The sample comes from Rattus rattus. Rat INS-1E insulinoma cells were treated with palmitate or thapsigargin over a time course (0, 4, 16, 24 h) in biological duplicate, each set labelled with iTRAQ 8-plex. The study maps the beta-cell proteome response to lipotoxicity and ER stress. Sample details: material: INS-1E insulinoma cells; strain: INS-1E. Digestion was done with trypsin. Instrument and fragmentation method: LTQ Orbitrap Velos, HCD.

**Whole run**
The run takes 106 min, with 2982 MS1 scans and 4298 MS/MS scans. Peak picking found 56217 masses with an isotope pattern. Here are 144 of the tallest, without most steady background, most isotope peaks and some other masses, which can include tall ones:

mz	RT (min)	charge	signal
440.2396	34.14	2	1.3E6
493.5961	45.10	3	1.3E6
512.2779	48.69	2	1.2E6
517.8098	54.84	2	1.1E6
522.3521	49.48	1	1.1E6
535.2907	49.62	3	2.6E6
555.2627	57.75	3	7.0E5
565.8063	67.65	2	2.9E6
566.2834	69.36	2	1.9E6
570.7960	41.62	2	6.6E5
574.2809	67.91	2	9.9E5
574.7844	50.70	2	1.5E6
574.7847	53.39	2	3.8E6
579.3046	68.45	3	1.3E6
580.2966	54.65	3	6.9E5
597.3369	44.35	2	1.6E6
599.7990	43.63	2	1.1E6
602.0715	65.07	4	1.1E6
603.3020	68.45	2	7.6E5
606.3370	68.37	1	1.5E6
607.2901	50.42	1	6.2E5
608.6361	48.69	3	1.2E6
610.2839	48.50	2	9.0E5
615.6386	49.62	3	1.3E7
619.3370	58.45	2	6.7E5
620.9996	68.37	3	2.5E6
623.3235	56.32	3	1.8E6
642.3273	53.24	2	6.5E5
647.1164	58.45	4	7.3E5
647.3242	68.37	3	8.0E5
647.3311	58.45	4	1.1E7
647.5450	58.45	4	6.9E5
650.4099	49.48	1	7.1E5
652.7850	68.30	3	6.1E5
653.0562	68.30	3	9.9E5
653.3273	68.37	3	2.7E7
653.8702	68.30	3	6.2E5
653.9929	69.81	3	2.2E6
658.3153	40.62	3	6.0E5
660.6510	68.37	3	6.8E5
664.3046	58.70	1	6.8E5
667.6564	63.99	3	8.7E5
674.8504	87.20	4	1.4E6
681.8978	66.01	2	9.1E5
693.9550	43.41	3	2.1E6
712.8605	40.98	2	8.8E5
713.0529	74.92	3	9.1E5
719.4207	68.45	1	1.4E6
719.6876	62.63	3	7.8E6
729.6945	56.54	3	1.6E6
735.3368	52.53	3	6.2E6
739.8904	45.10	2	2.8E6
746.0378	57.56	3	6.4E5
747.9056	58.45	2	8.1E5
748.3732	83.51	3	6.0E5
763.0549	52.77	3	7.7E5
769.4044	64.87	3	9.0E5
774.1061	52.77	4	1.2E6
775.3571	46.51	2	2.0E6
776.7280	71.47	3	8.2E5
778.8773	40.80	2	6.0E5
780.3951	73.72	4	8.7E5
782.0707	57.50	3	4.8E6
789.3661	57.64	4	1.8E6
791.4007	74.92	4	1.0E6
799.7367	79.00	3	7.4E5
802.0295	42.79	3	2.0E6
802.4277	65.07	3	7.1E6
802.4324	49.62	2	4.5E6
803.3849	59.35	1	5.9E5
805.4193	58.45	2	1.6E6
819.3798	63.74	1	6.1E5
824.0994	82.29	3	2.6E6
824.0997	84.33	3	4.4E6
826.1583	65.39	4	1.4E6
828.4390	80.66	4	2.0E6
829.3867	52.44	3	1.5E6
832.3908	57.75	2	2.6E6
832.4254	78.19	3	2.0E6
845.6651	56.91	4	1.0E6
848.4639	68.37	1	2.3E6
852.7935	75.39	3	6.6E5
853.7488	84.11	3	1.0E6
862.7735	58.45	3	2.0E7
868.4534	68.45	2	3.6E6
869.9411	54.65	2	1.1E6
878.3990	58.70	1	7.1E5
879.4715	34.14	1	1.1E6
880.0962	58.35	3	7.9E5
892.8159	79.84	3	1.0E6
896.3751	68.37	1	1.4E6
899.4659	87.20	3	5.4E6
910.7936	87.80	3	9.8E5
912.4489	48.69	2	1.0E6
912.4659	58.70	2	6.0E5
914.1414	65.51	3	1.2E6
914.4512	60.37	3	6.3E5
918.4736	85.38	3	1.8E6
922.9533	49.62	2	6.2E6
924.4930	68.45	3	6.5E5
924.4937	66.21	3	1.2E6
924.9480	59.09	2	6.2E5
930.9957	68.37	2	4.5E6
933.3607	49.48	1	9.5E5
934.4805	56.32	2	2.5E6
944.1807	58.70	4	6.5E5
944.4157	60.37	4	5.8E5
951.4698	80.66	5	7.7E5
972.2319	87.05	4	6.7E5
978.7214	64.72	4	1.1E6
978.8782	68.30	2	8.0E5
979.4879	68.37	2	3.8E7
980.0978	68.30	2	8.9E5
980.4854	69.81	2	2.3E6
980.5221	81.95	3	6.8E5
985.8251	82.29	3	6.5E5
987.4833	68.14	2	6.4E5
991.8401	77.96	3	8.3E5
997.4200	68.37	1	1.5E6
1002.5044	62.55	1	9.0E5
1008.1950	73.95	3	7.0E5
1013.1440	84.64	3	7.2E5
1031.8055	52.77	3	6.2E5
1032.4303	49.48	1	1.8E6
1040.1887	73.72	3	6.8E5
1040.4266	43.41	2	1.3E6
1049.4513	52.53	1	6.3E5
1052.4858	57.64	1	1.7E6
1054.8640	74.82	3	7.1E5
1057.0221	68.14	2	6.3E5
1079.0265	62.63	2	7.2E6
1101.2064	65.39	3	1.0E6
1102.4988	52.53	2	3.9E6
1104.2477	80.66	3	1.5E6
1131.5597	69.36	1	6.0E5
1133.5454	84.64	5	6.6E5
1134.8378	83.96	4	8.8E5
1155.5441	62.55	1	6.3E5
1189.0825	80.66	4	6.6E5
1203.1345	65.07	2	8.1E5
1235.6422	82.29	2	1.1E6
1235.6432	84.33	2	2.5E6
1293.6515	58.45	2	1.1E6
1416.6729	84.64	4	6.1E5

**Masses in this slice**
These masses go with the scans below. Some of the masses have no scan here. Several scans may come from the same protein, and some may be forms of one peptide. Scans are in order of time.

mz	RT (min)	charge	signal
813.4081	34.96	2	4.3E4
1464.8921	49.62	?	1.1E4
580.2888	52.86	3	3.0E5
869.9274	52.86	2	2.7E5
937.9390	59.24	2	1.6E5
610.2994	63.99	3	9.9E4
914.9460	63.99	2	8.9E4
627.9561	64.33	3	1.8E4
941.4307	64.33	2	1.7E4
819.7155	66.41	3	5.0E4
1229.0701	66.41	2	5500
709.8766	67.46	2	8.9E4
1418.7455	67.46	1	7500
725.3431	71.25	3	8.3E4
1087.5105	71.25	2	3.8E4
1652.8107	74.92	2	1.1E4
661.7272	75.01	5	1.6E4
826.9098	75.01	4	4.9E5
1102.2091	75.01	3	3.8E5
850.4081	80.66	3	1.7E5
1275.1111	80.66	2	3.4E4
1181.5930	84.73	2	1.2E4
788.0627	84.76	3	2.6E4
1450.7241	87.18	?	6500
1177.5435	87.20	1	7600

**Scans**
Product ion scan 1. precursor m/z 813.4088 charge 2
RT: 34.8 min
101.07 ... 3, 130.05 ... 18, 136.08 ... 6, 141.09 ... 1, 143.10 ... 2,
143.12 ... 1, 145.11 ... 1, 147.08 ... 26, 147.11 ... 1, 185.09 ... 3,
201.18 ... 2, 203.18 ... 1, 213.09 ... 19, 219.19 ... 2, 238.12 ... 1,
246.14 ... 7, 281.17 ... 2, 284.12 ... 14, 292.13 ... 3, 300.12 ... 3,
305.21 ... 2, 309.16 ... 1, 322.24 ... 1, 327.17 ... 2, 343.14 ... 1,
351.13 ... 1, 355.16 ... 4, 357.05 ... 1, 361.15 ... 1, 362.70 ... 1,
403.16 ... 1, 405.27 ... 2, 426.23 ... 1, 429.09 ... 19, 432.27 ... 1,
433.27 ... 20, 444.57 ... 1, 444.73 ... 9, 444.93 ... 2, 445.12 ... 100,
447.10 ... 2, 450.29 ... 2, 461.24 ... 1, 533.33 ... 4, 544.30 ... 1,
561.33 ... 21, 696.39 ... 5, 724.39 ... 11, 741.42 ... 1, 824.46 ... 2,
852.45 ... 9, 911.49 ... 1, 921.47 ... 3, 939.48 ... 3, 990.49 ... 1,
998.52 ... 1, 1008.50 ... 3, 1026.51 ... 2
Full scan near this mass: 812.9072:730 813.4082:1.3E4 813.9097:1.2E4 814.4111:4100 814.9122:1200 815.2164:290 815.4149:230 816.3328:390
Peptide candidates: {"[iTRAQ8plex]-QQYQSSPDAAVQ": "firm, 99%"}
Protein: 3-phosphoinositide-dependent protein kinase 1 (Pdpk1, O55173, Rattus norvegicus)
Fragment ions: imm Q = 101.07, y1-NH3 = 130.05, imm Y = 136.08, y1 = 147.08, y2 = 246.14, PDA internal = 284.12, SPD internal = 300.12, whole tag = 305.21, PDAA internal = 355.16, a1 = 405.27, b1 = 433.27, a2 = 533.33, b2-NH3 = 544.30, b2 = 561.33, a3 = 696.39, b3 = 724.39, a4 = 824.46, b4 = 852.45, a5 = 911.49, b5-H2O = 921.47, b5 = 939.48, a6 = 998.52, b6-H2O = 1008.50, b6 = 1026.51

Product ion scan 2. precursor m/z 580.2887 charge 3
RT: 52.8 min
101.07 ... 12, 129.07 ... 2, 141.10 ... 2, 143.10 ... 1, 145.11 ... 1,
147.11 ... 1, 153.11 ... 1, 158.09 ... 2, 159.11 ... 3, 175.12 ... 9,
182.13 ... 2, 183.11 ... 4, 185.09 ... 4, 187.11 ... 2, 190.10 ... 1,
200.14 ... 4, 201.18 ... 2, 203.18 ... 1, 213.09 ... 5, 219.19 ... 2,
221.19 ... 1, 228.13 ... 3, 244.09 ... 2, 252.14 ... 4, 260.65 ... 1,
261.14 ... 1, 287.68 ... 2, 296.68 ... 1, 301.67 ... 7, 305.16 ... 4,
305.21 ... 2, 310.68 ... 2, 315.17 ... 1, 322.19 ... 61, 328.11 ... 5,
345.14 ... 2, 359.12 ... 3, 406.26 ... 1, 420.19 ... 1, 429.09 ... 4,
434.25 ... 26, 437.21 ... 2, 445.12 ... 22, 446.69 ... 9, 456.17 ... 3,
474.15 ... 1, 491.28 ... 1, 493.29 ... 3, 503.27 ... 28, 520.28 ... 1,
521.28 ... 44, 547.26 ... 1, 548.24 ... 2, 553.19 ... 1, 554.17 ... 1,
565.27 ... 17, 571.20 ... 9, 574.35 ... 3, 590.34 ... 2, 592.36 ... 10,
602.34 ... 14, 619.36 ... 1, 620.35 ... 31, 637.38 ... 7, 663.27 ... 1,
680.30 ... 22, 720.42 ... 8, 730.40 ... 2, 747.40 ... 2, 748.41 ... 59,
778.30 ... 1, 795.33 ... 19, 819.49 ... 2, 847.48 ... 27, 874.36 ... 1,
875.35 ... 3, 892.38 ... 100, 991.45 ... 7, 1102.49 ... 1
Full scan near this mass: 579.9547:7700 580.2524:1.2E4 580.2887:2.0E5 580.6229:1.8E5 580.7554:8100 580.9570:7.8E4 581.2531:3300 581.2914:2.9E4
Peptide candidates: {"[iTRAQ8plex]-ESVQVPDDQDFR": "firm, 99%"}
Protein: StAR-related lipid transfer domain containing 10 (Stard10, Q5BJN1, Rattus norvegicus)
Fragment ions: imm Q = 101.07, y1-NH3 = 158.09, SV-CO internal = 159.11, y1 = 175.12, PD-CO internal = 185.09, SV internal = 187.11, VQ-CO internal = 200.14, PD internal = 213.09, VQ internal = 228.13, DQ internal = 244.09, y2-NH3 = 305.16, whole tag = 305.21, SVQ internal = 315.17, y2 = 322.19, PDD internal = 328.11, DDQ internal = 359.12, a1 = 406.26, y3-NH3 = 420.19, b1 = 434.25, y3 = 437.21, y7++ = 446.69, PDDQ internal = 456.17, DDQD internal = 474.15, a2 = 493.29, b2-H2O = 503.27, b2 = 521.28, y4-H2O = 547.26, y4-NH3 = 548.24, y4 = 565.27, PDDQD internal = 571.20, a3 = 592.36, b3-H2O = 602.34, b3 = 620.35, y5-NH3 = 663.27, y5 = 680.30, a4 = 720.42, b4-H2O = 730.40, b4 = 748.41, y6-NH3 = 778.30, y6 = 795.33, a5 = 819.49, b5 = 847.48, y7-H2O = 874.36, y7-NH3 = 875.35, y7 = 892.38, y8 = 991.45, y9-NH3 = 1102.49

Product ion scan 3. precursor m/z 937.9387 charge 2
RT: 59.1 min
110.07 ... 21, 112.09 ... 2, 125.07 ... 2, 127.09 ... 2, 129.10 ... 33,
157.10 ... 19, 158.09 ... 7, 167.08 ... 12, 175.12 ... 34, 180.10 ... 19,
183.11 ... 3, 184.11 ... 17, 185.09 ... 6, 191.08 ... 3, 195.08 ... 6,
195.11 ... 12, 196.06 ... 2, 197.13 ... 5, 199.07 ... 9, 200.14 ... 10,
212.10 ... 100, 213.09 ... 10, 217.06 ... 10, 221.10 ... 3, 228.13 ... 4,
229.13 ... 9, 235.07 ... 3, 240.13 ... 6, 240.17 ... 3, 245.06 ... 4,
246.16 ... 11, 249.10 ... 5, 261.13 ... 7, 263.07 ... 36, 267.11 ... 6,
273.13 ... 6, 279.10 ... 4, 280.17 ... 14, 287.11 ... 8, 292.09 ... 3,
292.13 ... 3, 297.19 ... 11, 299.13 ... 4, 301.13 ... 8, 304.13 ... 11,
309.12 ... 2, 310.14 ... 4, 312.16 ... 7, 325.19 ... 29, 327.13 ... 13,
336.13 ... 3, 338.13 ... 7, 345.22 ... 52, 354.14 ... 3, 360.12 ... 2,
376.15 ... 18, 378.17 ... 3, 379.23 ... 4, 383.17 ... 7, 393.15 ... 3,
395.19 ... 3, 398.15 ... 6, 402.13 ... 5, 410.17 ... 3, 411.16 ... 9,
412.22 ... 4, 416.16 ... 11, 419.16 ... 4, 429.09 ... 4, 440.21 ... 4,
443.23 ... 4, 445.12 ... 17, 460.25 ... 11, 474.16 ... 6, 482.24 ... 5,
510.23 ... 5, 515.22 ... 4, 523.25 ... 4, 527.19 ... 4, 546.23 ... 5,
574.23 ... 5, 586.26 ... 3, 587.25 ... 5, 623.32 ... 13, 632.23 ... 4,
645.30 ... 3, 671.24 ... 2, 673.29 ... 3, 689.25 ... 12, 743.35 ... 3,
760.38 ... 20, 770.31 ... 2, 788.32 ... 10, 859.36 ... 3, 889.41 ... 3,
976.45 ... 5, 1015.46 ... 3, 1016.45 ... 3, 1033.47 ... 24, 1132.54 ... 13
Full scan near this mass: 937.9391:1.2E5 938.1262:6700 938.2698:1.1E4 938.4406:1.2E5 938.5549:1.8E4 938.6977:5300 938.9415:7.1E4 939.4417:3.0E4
Peptide candidates: no confident match

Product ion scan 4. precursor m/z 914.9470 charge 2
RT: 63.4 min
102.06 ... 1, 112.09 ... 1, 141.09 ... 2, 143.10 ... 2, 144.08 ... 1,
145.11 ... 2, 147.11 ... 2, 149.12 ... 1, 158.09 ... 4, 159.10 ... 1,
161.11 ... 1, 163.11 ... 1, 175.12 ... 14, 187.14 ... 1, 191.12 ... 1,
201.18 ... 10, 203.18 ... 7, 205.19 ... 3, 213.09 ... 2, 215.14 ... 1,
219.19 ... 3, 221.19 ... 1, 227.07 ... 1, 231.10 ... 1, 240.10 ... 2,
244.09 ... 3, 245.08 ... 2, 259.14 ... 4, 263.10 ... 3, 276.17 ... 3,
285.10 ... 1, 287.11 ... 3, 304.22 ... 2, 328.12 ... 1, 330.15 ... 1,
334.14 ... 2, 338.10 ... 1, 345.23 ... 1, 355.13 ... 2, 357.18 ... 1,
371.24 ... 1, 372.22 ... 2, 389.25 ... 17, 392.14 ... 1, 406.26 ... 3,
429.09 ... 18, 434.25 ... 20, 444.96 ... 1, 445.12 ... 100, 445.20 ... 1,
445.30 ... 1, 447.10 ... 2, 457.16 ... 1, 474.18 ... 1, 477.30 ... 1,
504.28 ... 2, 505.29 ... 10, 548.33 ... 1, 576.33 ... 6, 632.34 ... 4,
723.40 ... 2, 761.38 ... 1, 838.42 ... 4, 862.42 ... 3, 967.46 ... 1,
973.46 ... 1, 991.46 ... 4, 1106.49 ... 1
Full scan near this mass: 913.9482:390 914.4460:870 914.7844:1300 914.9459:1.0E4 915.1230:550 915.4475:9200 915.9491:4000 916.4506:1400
Peptide candidates: {"[iTRAQ8plex]-EAAFDETEQDLTR": "firm, 99%"}
Protein: RNA helicase (Rig1, A0A8I6GKW7, Rattus norvegicus)
Fragment ions: imm E = 102.06, imm R-NH3 = 112.09, y1-NH3 = 158.09, y1 = 175.12, y2-NH3 = 259.14, y2 = 276.17, AFD internal = 334.14, QDL internal = 357.18, y3-H2O = 371.24, y3-NH3 = 372.22, y3 = 389.25, FDE internal = 392.14, a1 = 406.26, b1 = 434.25, TEQD internal = 474.18, a2 = 477.30, y4 = 504.28, b2 = 505.29, a3 = 548.33, b3 = 576.33, y5 = 632.34, b4 = 723.40, y6 = 761.38, b5 = 838.42, y7 = 862.42, b6 = 967.46, y8-H2O = 973.46, y8 = 991.46, y9 = 1106.49

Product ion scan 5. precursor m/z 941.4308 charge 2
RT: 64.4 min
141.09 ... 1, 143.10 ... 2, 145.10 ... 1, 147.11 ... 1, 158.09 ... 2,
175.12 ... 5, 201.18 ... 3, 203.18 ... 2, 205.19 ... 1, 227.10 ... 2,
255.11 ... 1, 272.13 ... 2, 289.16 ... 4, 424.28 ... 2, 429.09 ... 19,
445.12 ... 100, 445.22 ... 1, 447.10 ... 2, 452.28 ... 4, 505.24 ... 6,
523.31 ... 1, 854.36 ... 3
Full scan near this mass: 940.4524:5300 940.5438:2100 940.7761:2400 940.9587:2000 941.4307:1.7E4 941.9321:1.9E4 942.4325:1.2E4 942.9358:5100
Peptide candidates: {"[iTRAQ8plex]-FAFQDDSFDSENR": "firm, 99%"}
Protein: Mitochondrial fission regulator (Q7TP73, Rattus norvegicus)
Fragment ions: y1-NH3 = 158.09, y1 = 175.12, y2-NH3 = 272.13, y2 = 289.16, a1 = 424.28, b1 = 452.28, y4 = 505.24, b2 = 523.31, y7 = 854.36

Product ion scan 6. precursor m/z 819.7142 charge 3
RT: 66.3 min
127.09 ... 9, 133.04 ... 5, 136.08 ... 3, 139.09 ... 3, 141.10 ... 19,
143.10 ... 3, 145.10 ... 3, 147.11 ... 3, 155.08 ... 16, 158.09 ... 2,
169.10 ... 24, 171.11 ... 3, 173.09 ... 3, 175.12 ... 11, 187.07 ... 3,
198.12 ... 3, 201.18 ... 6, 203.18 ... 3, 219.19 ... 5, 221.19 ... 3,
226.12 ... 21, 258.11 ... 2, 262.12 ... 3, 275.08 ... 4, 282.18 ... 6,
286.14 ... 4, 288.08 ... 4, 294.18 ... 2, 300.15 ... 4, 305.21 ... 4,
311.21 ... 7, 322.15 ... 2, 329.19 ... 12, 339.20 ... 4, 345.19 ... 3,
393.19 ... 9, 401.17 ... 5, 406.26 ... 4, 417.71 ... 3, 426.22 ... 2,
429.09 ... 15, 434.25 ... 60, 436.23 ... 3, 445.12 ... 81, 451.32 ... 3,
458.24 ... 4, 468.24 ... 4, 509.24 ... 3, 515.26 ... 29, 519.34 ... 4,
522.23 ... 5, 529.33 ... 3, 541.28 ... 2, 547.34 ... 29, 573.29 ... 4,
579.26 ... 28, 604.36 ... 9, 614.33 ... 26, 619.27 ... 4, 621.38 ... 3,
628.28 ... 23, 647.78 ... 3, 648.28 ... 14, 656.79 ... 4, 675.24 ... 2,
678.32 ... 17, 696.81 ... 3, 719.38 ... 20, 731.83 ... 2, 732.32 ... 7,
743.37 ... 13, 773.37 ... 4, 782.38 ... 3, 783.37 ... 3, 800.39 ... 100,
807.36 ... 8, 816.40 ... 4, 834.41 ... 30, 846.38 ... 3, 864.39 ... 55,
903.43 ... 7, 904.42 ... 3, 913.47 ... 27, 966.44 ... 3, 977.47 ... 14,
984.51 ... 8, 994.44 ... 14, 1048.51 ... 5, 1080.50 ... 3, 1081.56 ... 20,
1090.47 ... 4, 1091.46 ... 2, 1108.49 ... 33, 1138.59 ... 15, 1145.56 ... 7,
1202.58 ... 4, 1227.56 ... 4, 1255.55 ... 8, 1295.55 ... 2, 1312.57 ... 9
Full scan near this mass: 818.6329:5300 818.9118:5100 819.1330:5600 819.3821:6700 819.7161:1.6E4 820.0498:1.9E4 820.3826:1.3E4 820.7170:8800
Peptide candidates: {"[iTRAQ8plex]-ELGDDC[Carbamidomethyl]NFGPALGEVGEAM[Oxidation]R": "firm, 99%"}
Protein: Endophilin-A1 (Sh3gl2, O35179, Rattus norvegicus)
Fragment ions: imm C(cam) = 133.04, y1-NH3 = 158.09, y1 = 175.12, GPA internal = 226.12, GEA internal = 258.11, PAL internal = 282.18, LGD internal = 286.14, GDD internal = 288.08, LGE internal = 300.15, whole tag = 305.21, y2 = 322.15, y3-CH4SO = 329.19, GPAL internal = 339.20, y3 = 393.19, LGDD internal = 401.17, a1 = 406.26, b1 = 434.25, y4-CH4SO = 458.24, PALGE internal = 468.24, y5-CH4SO = 515.26, a2 = 519.34, y4 = 522.23, b2-H2O = 529.33, y11-CH4SO++ = 541.28, b2 = 547.34, y11++ = 573.29, y5 = 579.26, b3 = 604.36, y6-CH4SO = 614.33, y6 = 678.32, b4 = 719.38, y7-CH4SO = 743.37, y8-CH4SO = 800.39, y7 = 807.36, b5-H2O = 816.40, b5 = 834.41, y8-H2O = 846.38, y8 = 864.39, y9-CH4SO = 913.47, a6 = 966.44, y9 = 977.47, y10-CH4SO = 984.51, b6 = 994.44, y10 = 1048.51, a7 = 1080.50, y11-CH4SO = 1081.56, b7-H2O = 1090.47, b7-NH3 = 1091.46, b7 = 1108.49, y12-CH4SO = 1138.59, y11 = 1145.56, y12 = 1202.58, a8 = 1227.56, b8 = 1255.55, b9-NH3 = 1295.55, b9 = 1312.57

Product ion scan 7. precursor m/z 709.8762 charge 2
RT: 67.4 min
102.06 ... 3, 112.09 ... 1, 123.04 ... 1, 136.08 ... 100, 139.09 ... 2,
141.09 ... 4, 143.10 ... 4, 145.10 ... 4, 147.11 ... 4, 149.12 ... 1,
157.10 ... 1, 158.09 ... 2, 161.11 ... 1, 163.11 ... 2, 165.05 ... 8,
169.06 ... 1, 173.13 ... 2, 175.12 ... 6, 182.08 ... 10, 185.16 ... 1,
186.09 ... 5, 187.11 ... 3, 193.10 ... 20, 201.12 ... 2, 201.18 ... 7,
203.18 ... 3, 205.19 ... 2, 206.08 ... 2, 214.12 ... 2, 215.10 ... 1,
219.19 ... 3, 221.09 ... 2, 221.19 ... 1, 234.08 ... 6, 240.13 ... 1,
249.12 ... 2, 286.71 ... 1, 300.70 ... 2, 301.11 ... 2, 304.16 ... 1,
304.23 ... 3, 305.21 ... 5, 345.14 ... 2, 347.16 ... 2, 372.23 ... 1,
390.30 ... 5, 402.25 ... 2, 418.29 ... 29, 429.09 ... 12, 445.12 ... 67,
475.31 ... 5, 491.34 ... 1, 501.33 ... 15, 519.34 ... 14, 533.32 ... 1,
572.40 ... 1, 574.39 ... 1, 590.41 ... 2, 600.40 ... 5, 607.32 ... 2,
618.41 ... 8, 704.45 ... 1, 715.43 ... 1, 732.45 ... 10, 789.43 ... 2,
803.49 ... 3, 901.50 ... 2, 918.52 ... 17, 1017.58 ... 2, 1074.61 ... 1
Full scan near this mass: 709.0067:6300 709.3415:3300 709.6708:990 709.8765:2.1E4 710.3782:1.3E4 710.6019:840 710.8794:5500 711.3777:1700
Peptide candidates: {"[iTRAQ8plex]-LTVNADVGYY": "firm, 99%"}
Protein: StAR-related lipid transfer domain containing 10 (Stard10, Q5BJN1, Rattus norvegicus)
Fragment ions: imm Y = 136.08, VG internal = 157.10, NA-CO internal = 158.09, TV-CO internal = 173.13, y1 = 182.08, NA internal = 186.09, DV-CO internal = 187.11, GY-CO internal = 193.10, TV internal = 201.12, VN internal = 214.12, DV internal = 215.10, GY internal = 221.09, NAD internal = 301.11, whole tag = 305.21, y2 = 345.14, a1 = 390.30, b1 = 418.29, a2 = 491.34, b2-H2O = 501.33, b2 = 519.34, a3 = 590.41, b3-H2O = 600.40, b3 = 618.41, a4 = 704.45, b4-NH3 = 715.43, b4 = 732.45, b5 = 803.49, b6-NH3 = 901.50, b6 = 918.52, b7 = 1017.58, b8 = 1074.61

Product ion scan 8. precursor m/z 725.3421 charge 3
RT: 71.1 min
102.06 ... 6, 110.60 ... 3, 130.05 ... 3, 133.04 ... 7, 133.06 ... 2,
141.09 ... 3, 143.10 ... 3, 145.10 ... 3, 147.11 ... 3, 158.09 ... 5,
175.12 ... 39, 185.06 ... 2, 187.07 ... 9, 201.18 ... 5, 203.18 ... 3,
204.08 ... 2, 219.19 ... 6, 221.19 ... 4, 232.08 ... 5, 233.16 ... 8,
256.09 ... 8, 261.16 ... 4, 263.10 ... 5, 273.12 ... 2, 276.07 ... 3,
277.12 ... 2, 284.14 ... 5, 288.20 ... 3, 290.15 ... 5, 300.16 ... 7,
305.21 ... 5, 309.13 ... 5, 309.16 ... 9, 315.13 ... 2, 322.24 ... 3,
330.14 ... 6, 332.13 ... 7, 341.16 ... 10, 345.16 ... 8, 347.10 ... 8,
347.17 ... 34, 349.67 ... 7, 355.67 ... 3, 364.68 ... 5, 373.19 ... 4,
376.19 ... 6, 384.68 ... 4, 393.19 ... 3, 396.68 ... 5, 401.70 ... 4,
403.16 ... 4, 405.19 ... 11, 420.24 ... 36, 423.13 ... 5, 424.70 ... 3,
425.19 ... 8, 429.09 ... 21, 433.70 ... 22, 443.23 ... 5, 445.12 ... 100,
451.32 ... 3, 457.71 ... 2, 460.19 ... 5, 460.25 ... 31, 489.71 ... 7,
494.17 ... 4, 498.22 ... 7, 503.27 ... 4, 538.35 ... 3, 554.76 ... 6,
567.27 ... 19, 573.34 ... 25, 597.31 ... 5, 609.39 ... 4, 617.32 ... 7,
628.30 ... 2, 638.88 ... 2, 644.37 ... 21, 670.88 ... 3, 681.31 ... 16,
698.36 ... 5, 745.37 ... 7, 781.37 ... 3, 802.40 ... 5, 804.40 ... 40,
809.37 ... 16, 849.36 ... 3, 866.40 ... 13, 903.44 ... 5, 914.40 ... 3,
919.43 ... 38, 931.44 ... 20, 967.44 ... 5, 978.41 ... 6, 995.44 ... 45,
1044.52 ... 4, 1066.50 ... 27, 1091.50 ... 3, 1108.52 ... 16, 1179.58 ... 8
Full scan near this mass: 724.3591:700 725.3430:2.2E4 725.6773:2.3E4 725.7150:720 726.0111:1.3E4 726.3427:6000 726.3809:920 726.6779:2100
Peptide candidates: {"[iTRAQ8plex]-DM[Oxidation]NQGELFDC[Carbamidomethyl]ALLGDR": "firm, 99%"}
Protein: Deubiquitinating protein VCPIP1 (Vcpip1, Q8CF97, Rattus norvegicus)
Fragment ions: imm E = 102.06, imm C(cam) = 133.04, y1-NH3 = 158.09, y1 = 175.12, GE internal = 187.07, C[Carbamidomethyl]A-CO internal = 204.08, C[Carbamidomethyl]A internal = 232.08, LF-CO internal = 233.16, LF internal = 261.16, FD internal = 263.10, y2-NH3 = 273.12, DC[Carbamidomethyl] internal = 276.07, y2 = 290.15, GEL internal = 300.16, whole tag = 305.21, QGE internal = 315.13, y3-NH3 = 330.14, C[Carbamidomethyl]AL internal = 345.16, DC[Carbamidomethyl]A internal = 347.10, y3 = 347.17, LFD internal = 376.19, b1 = 420.24, FDC[Carbamidomethyl] internal = 423.13, y4-NH3 = 443.23, DC[Carbamidomethyl]AL internal = 460.19, y4 = 460.25, FDC[Carbamidomethyl]A internal = 494.17, b2-CH4SO = 503.27, b2 = 567.27, y5 = 573.34, b3-CH4SO = 617.32, y6 = 644.37, b3 = 681.31, b4-CH4SO = 745.37, a4 = 781.37, b5-CH4SO = 802.40, y7 = 804.40, b4 = 809.37, b5-NH3 = 849.36, b5 = 866.40, y8 = 919.43, b6-CH4SO = 931.44, a6 = 967.44, b6-NH3 = 978.41, b6 = 995.44, b7-CH4SO = 1044.52, y9 = 1066.50, b7-NH3 = 1091.50, b7 = 1108.52, y10 = 1179.58

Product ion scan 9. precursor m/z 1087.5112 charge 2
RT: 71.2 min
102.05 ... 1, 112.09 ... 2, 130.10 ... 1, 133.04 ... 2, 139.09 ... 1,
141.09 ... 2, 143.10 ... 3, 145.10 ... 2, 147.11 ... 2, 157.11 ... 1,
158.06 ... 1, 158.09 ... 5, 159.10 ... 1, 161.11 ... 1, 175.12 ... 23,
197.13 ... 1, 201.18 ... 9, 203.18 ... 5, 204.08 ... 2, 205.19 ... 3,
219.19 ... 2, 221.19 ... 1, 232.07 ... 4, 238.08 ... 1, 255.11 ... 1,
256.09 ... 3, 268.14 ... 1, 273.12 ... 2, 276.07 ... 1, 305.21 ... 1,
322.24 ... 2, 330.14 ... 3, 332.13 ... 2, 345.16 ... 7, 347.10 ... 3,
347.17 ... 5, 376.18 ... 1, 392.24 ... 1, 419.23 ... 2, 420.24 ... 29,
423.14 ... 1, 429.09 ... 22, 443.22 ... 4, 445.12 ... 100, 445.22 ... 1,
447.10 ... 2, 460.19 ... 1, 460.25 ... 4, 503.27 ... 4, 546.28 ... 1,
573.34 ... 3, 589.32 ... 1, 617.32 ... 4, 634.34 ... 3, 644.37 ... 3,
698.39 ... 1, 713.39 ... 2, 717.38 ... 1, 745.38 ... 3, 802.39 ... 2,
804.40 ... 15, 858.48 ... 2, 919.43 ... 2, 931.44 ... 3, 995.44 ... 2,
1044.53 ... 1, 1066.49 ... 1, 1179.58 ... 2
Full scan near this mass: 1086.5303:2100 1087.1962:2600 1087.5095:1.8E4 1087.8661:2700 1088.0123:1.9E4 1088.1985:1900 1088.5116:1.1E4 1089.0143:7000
The same neutral mass as scan 8, at another charge and at about the same time. Shared peaks include that scan's y3, y4, y5, y6, y7, y8, y9 and y10.
Peptide candidates: {"[iTRAQ8plex]-DM[Oxidation]NQGELFDC[Carbamidomethyl]ALLGDR": "firm, 99%"}
Protein: Deubiquitinating protein VCPIP1 (Vcpip1, Q8CF97, Rattus norvegicus)
Fragment ions: imm E = 102.05, imm R-NH3 = 112.09, imm C(cam) = 133.04, y1-H2O = 157.11, y1-NH3 = 158.09, y1 = 175.12, y2-NH3 = 273.12, whole tag = 305.21, y3-NH3 = 330.14, C[Carbamidomethyl]AL internal = 345.16, DC[Carbamidomethyl]A internal = 347.10, y3 = 347.17, LFD internal = 376.18, a1 = 392.24, b1 = 420.24, FDC[Carbamidomethyl] internal = 423.14, y4-NH3 = 443.22, DC[Carbamidomethyl]AL internal = 460.19, y4 = 460.25, b2-CH4SO = 503.27, y5 = 573.34, b3-CH4SO = 617.32, y6 = 644.37, b4-CH4SO = 745.38, b5-CH4SO = 802.39, y7 = 804.40, y8 = 919.43, b6-CH4SO = 931.44, b6 = 995.44, b7-CH4SO = 1044.53, y9 = 1066.49, y10 = 1179.58

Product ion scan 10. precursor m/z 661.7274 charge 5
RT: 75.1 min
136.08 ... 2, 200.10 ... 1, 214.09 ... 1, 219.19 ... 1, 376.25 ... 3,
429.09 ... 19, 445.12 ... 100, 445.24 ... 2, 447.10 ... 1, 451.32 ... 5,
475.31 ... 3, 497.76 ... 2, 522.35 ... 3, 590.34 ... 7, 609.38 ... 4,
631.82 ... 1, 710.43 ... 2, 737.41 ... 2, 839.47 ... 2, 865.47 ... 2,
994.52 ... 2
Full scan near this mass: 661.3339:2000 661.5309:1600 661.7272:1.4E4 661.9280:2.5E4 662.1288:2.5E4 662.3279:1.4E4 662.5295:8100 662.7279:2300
Peptide candidates: {"[iTRAQ8plex]-AVDFQEAQSYADDNSLLFM[Oxidation]ETSAK[iTRAQ8plex]": "good, 90%"}
Protein: Ras-related protein Rab-5A (Rab5a, M0RC99, Rattus norvegicus)
Fragment ions: imm Y = 136.08, b1 = 376.25, y1 = 451.32, b2 = 475.31, y2 = 522.35, b3 = 590.34, y3 = 609.38, y4 = 710.43, b4 = 737.41, y5 = 839.47, b5 = 865.47, b6 = 994.52

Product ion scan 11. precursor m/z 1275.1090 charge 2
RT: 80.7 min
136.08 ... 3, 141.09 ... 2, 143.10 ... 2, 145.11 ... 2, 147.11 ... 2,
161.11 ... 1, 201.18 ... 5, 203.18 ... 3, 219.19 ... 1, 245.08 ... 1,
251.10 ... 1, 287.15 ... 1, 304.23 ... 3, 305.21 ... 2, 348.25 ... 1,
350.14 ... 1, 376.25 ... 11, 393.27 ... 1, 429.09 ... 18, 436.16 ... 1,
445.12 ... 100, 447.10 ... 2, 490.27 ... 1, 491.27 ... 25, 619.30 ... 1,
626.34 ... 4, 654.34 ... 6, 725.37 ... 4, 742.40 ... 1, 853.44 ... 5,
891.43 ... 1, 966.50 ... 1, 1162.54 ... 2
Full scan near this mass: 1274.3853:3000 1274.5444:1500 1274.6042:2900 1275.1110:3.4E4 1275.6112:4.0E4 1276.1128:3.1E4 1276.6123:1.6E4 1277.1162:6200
Peptide candidates: {"[iTRAQ8plex]-ADYAQLLEDM[Oxidation]QNAFRSLED": "good, 90%"}
Protein: V-type proton ATPase catalytic subunit A (Atp6v1a, A0A1W2Q641, Rattus norvegicus)
Fragment ions: imm Y = 136.08, y2-H2O = 245.08, whole tag = 305.21, a1 = 348.25, DYA internal = 350.14, b1 = 376.25, b2 = 491.27, y5 = 619.30, a3 = 626.34, b3 = 654.34, b4 = 725.37, b5 = 853.44, y10-CH4SO = 1162.54

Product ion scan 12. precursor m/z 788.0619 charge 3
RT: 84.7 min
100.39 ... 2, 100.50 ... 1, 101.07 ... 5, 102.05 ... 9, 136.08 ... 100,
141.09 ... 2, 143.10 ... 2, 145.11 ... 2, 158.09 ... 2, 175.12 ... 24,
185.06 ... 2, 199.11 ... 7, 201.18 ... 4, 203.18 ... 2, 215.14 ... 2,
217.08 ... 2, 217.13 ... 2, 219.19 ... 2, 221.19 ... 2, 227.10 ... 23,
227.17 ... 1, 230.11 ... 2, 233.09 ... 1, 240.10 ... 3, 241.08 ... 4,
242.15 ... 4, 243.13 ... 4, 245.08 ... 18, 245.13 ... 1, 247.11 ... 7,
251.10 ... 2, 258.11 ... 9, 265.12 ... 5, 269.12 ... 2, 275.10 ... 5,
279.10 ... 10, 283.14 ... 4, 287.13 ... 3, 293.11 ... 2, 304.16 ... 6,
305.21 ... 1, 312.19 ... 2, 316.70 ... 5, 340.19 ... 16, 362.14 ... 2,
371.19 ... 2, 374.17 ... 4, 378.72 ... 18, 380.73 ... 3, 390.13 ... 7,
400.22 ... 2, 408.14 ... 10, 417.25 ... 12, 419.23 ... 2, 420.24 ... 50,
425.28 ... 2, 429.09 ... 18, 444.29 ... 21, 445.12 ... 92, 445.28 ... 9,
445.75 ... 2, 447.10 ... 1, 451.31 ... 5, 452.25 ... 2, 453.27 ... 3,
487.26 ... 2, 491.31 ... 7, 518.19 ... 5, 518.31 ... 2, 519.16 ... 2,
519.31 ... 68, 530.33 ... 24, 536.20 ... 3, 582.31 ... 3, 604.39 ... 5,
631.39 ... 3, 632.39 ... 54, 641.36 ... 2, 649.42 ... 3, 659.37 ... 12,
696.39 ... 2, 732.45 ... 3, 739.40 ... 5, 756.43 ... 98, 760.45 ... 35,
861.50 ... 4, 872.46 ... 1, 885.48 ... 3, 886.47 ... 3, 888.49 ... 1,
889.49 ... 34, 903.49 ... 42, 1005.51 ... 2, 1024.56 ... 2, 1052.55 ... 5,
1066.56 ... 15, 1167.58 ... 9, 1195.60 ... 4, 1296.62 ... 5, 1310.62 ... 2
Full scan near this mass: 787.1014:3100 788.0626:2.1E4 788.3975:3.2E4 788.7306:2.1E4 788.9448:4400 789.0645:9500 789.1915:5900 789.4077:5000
Peptide candidates: {"[iTRAQ8plex]-DVIQEYDEYFPEILER": "firm, 99%"}
Protein: Trophinin (AABR07037520.1, M0R5Z6, Rattus norvegicus)
Fragment ions: imm Q = 101.07, imm E = 102.05, imm Y = 136.08, y1-NH3 = 158.09, y1 = 175.12, PE-CO internal = 199.11, EI-CO internal = 215.14, DE-CO internal = 217.08, FP-CO internal = 217.13, PE internal = 227.10, IL internal = 227.17, QE-CO internal = 230.11, QE-H2O internal = 240.10, IQ internal = 242.15, EI internal = 243.13, DE internal = 245.08, FP internal = 245.13, YD-CO internal = 251.10, QE internal = 258.11, EY-CO internal = 265.12, EY-H2O internal = 275.10, YD internal = 279.10, y2-NH3 = 287.13, EY internal = 293.11, y2 = 304.16, whole tag = 305.21, PEI internal = 340.19, IQE internal = 371.19, FPE internal = 374.17, y6++ = 378.72, EYD-H2O internal = 390.13, y3-NH3 = 400.22, EYD internal = 408.14, y3 = 417.25, b1 = 420.24, y7++ = 452.25, PEIL internal = 453.27, FPEI internal = 487.26, a2 = 491.31, b2 = 519.31, y4 = 530.33, QEYD internal = 536.20, PEILE internal = 582.31, a3 = 604.39, b3 = 632.39, y5-H2O = 641.36, y5 = 659.37, a4 = 732.45, y6-NH3 = 739.40, y6 = 756.43, b4 = 760.45, a5 = 861.50, b5-NH3 = 872.46, y7-H2O = 885.48, y7-NH3 = 886.47, b5 = 889.49, y7 = 903.49, a6 = 1024.56, b6 = 1052.55, y8 = 1066.56, b7 = 1167.58, y9 = 1195.60, b8 = 1296.62, y10 = 1310.62

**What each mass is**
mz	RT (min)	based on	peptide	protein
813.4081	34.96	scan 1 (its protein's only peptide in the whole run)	[iTRAQ8plex]-QQYQSSPDAAVQ	Pdpk1 (rests on one peptide)
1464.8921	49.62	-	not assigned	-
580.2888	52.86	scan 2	[iTRAQ8plex]-ESVQVPDDQDFR	Stard10
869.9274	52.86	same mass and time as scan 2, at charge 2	[iTRAQ8plex]-ESVQVPDDQDFR	Stard10
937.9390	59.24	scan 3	not assigned	-
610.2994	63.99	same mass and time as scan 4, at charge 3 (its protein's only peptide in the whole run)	[iTRAQ8plex]-EAAFDETEQDLTR	Rig1 (rests on one peptide)
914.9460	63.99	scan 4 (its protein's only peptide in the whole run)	[iTRAQ8plex]-EAAFDETEQDLTR	Rig1 (rests on one peptide)
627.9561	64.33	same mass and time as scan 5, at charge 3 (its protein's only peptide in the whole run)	[iTRAQ8plex]-FAFQDDSFDSENR	Mitochondrial fission regulator (Q7TP73) (rests on one peptide)
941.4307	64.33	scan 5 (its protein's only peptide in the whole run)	[iTRAQ8plex]-FAFQDDSFDSENR	Mitochondrial fission regulator (Q7TP73) (rests on one peptide)
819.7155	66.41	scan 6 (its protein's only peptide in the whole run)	[iTRAQ8plex]-ELGDDC[Carbamidomethyl]NFGPALGEVGEAM[Oxidation]R	Sh3gl2 (rests on one peptide)
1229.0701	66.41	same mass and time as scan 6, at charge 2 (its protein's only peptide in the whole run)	[iTRAQ8plex]-ELGDDC[Carbamidomethyl]NFGPALGEVGEAM[Oxidation]R	Sh3gl2 (rests on one peptide)
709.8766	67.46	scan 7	[iTRAQ8plex]-LTVNADVGYY	Stard10
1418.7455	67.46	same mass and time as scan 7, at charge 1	[iTRAQ8plex]-LTVNADVGYY	Stard10
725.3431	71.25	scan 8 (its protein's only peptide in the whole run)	[iTRAQ8plex]-DM[Oxidation]NQGELFDC[Carbamidomethyl]ALLGDR	Vcpip1 (rests on one peptide)
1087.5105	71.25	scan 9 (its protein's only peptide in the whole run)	[iTRAQ8plex]-DM[Oxidation]NQGELFDC[Carbamidomethyl]ALLGDR	Vcpip1 (rests on one peptide)
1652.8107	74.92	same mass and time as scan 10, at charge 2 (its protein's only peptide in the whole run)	[iTRAQ8plex]-AVDFQEAQSYADDNSLLFM[Oxidation]ETSAK[iTRAQ8plex]	Rab5a (rests on one peptide)
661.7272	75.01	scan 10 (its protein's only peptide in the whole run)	[iTRAQ8plex]-AVDFQEAQSYADDNSLLFM[Oxidation]ETSAK[iTRAQ8plex]	Rab5a (rests on one peptide)
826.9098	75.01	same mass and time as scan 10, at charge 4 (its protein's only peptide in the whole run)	[iTRAQ8plex]-AVDFQEAQSYADDNSLLFM[Oxidation]ETSAK[iTRAQ8plex]	Rab5a (rests on one peptide)
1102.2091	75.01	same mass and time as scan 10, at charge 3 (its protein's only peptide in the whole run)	[iTRAQ8plex]-AVDFQEAQSYADDNSLLFM[Oxidation]ETSAK[iTRAQ8plex]	Rab5a (rests on one peptide)
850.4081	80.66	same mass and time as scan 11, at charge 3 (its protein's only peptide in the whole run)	[iTRAQ8plex]-ADYAQLLEDM[Oxidation]QNAFRSLED	Atp6v1a (rests on one peptide)
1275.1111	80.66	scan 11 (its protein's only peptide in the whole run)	[iTRAQ8plex]-ADYAQLLEDM[Oxidation]QNAFRSLED	Atp6v1a (rests on one peptide)
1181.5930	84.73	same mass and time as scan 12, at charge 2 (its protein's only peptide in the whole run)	[iTRAQ8plex]-DVIQEYDEYFPEILER	Trophinin (M0R5Z6) (rests on one peptide)
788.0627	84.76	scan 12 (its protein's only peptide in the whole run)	[iTRAQ8plex]-DVIQEYDEYFPEILER	Trophinin (M0R5Z6) (rests on one peptide)
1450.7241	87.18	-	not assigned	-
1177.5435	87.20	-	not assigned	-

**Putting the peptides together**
- Scans 2 and 7: 2 peptides of StAR-related lipid transfer domain containing 10 (Stard10, Q5BJN1, Rattus norvegicus). These scans cover residues 95-106 and 183-192 of its 365 residues.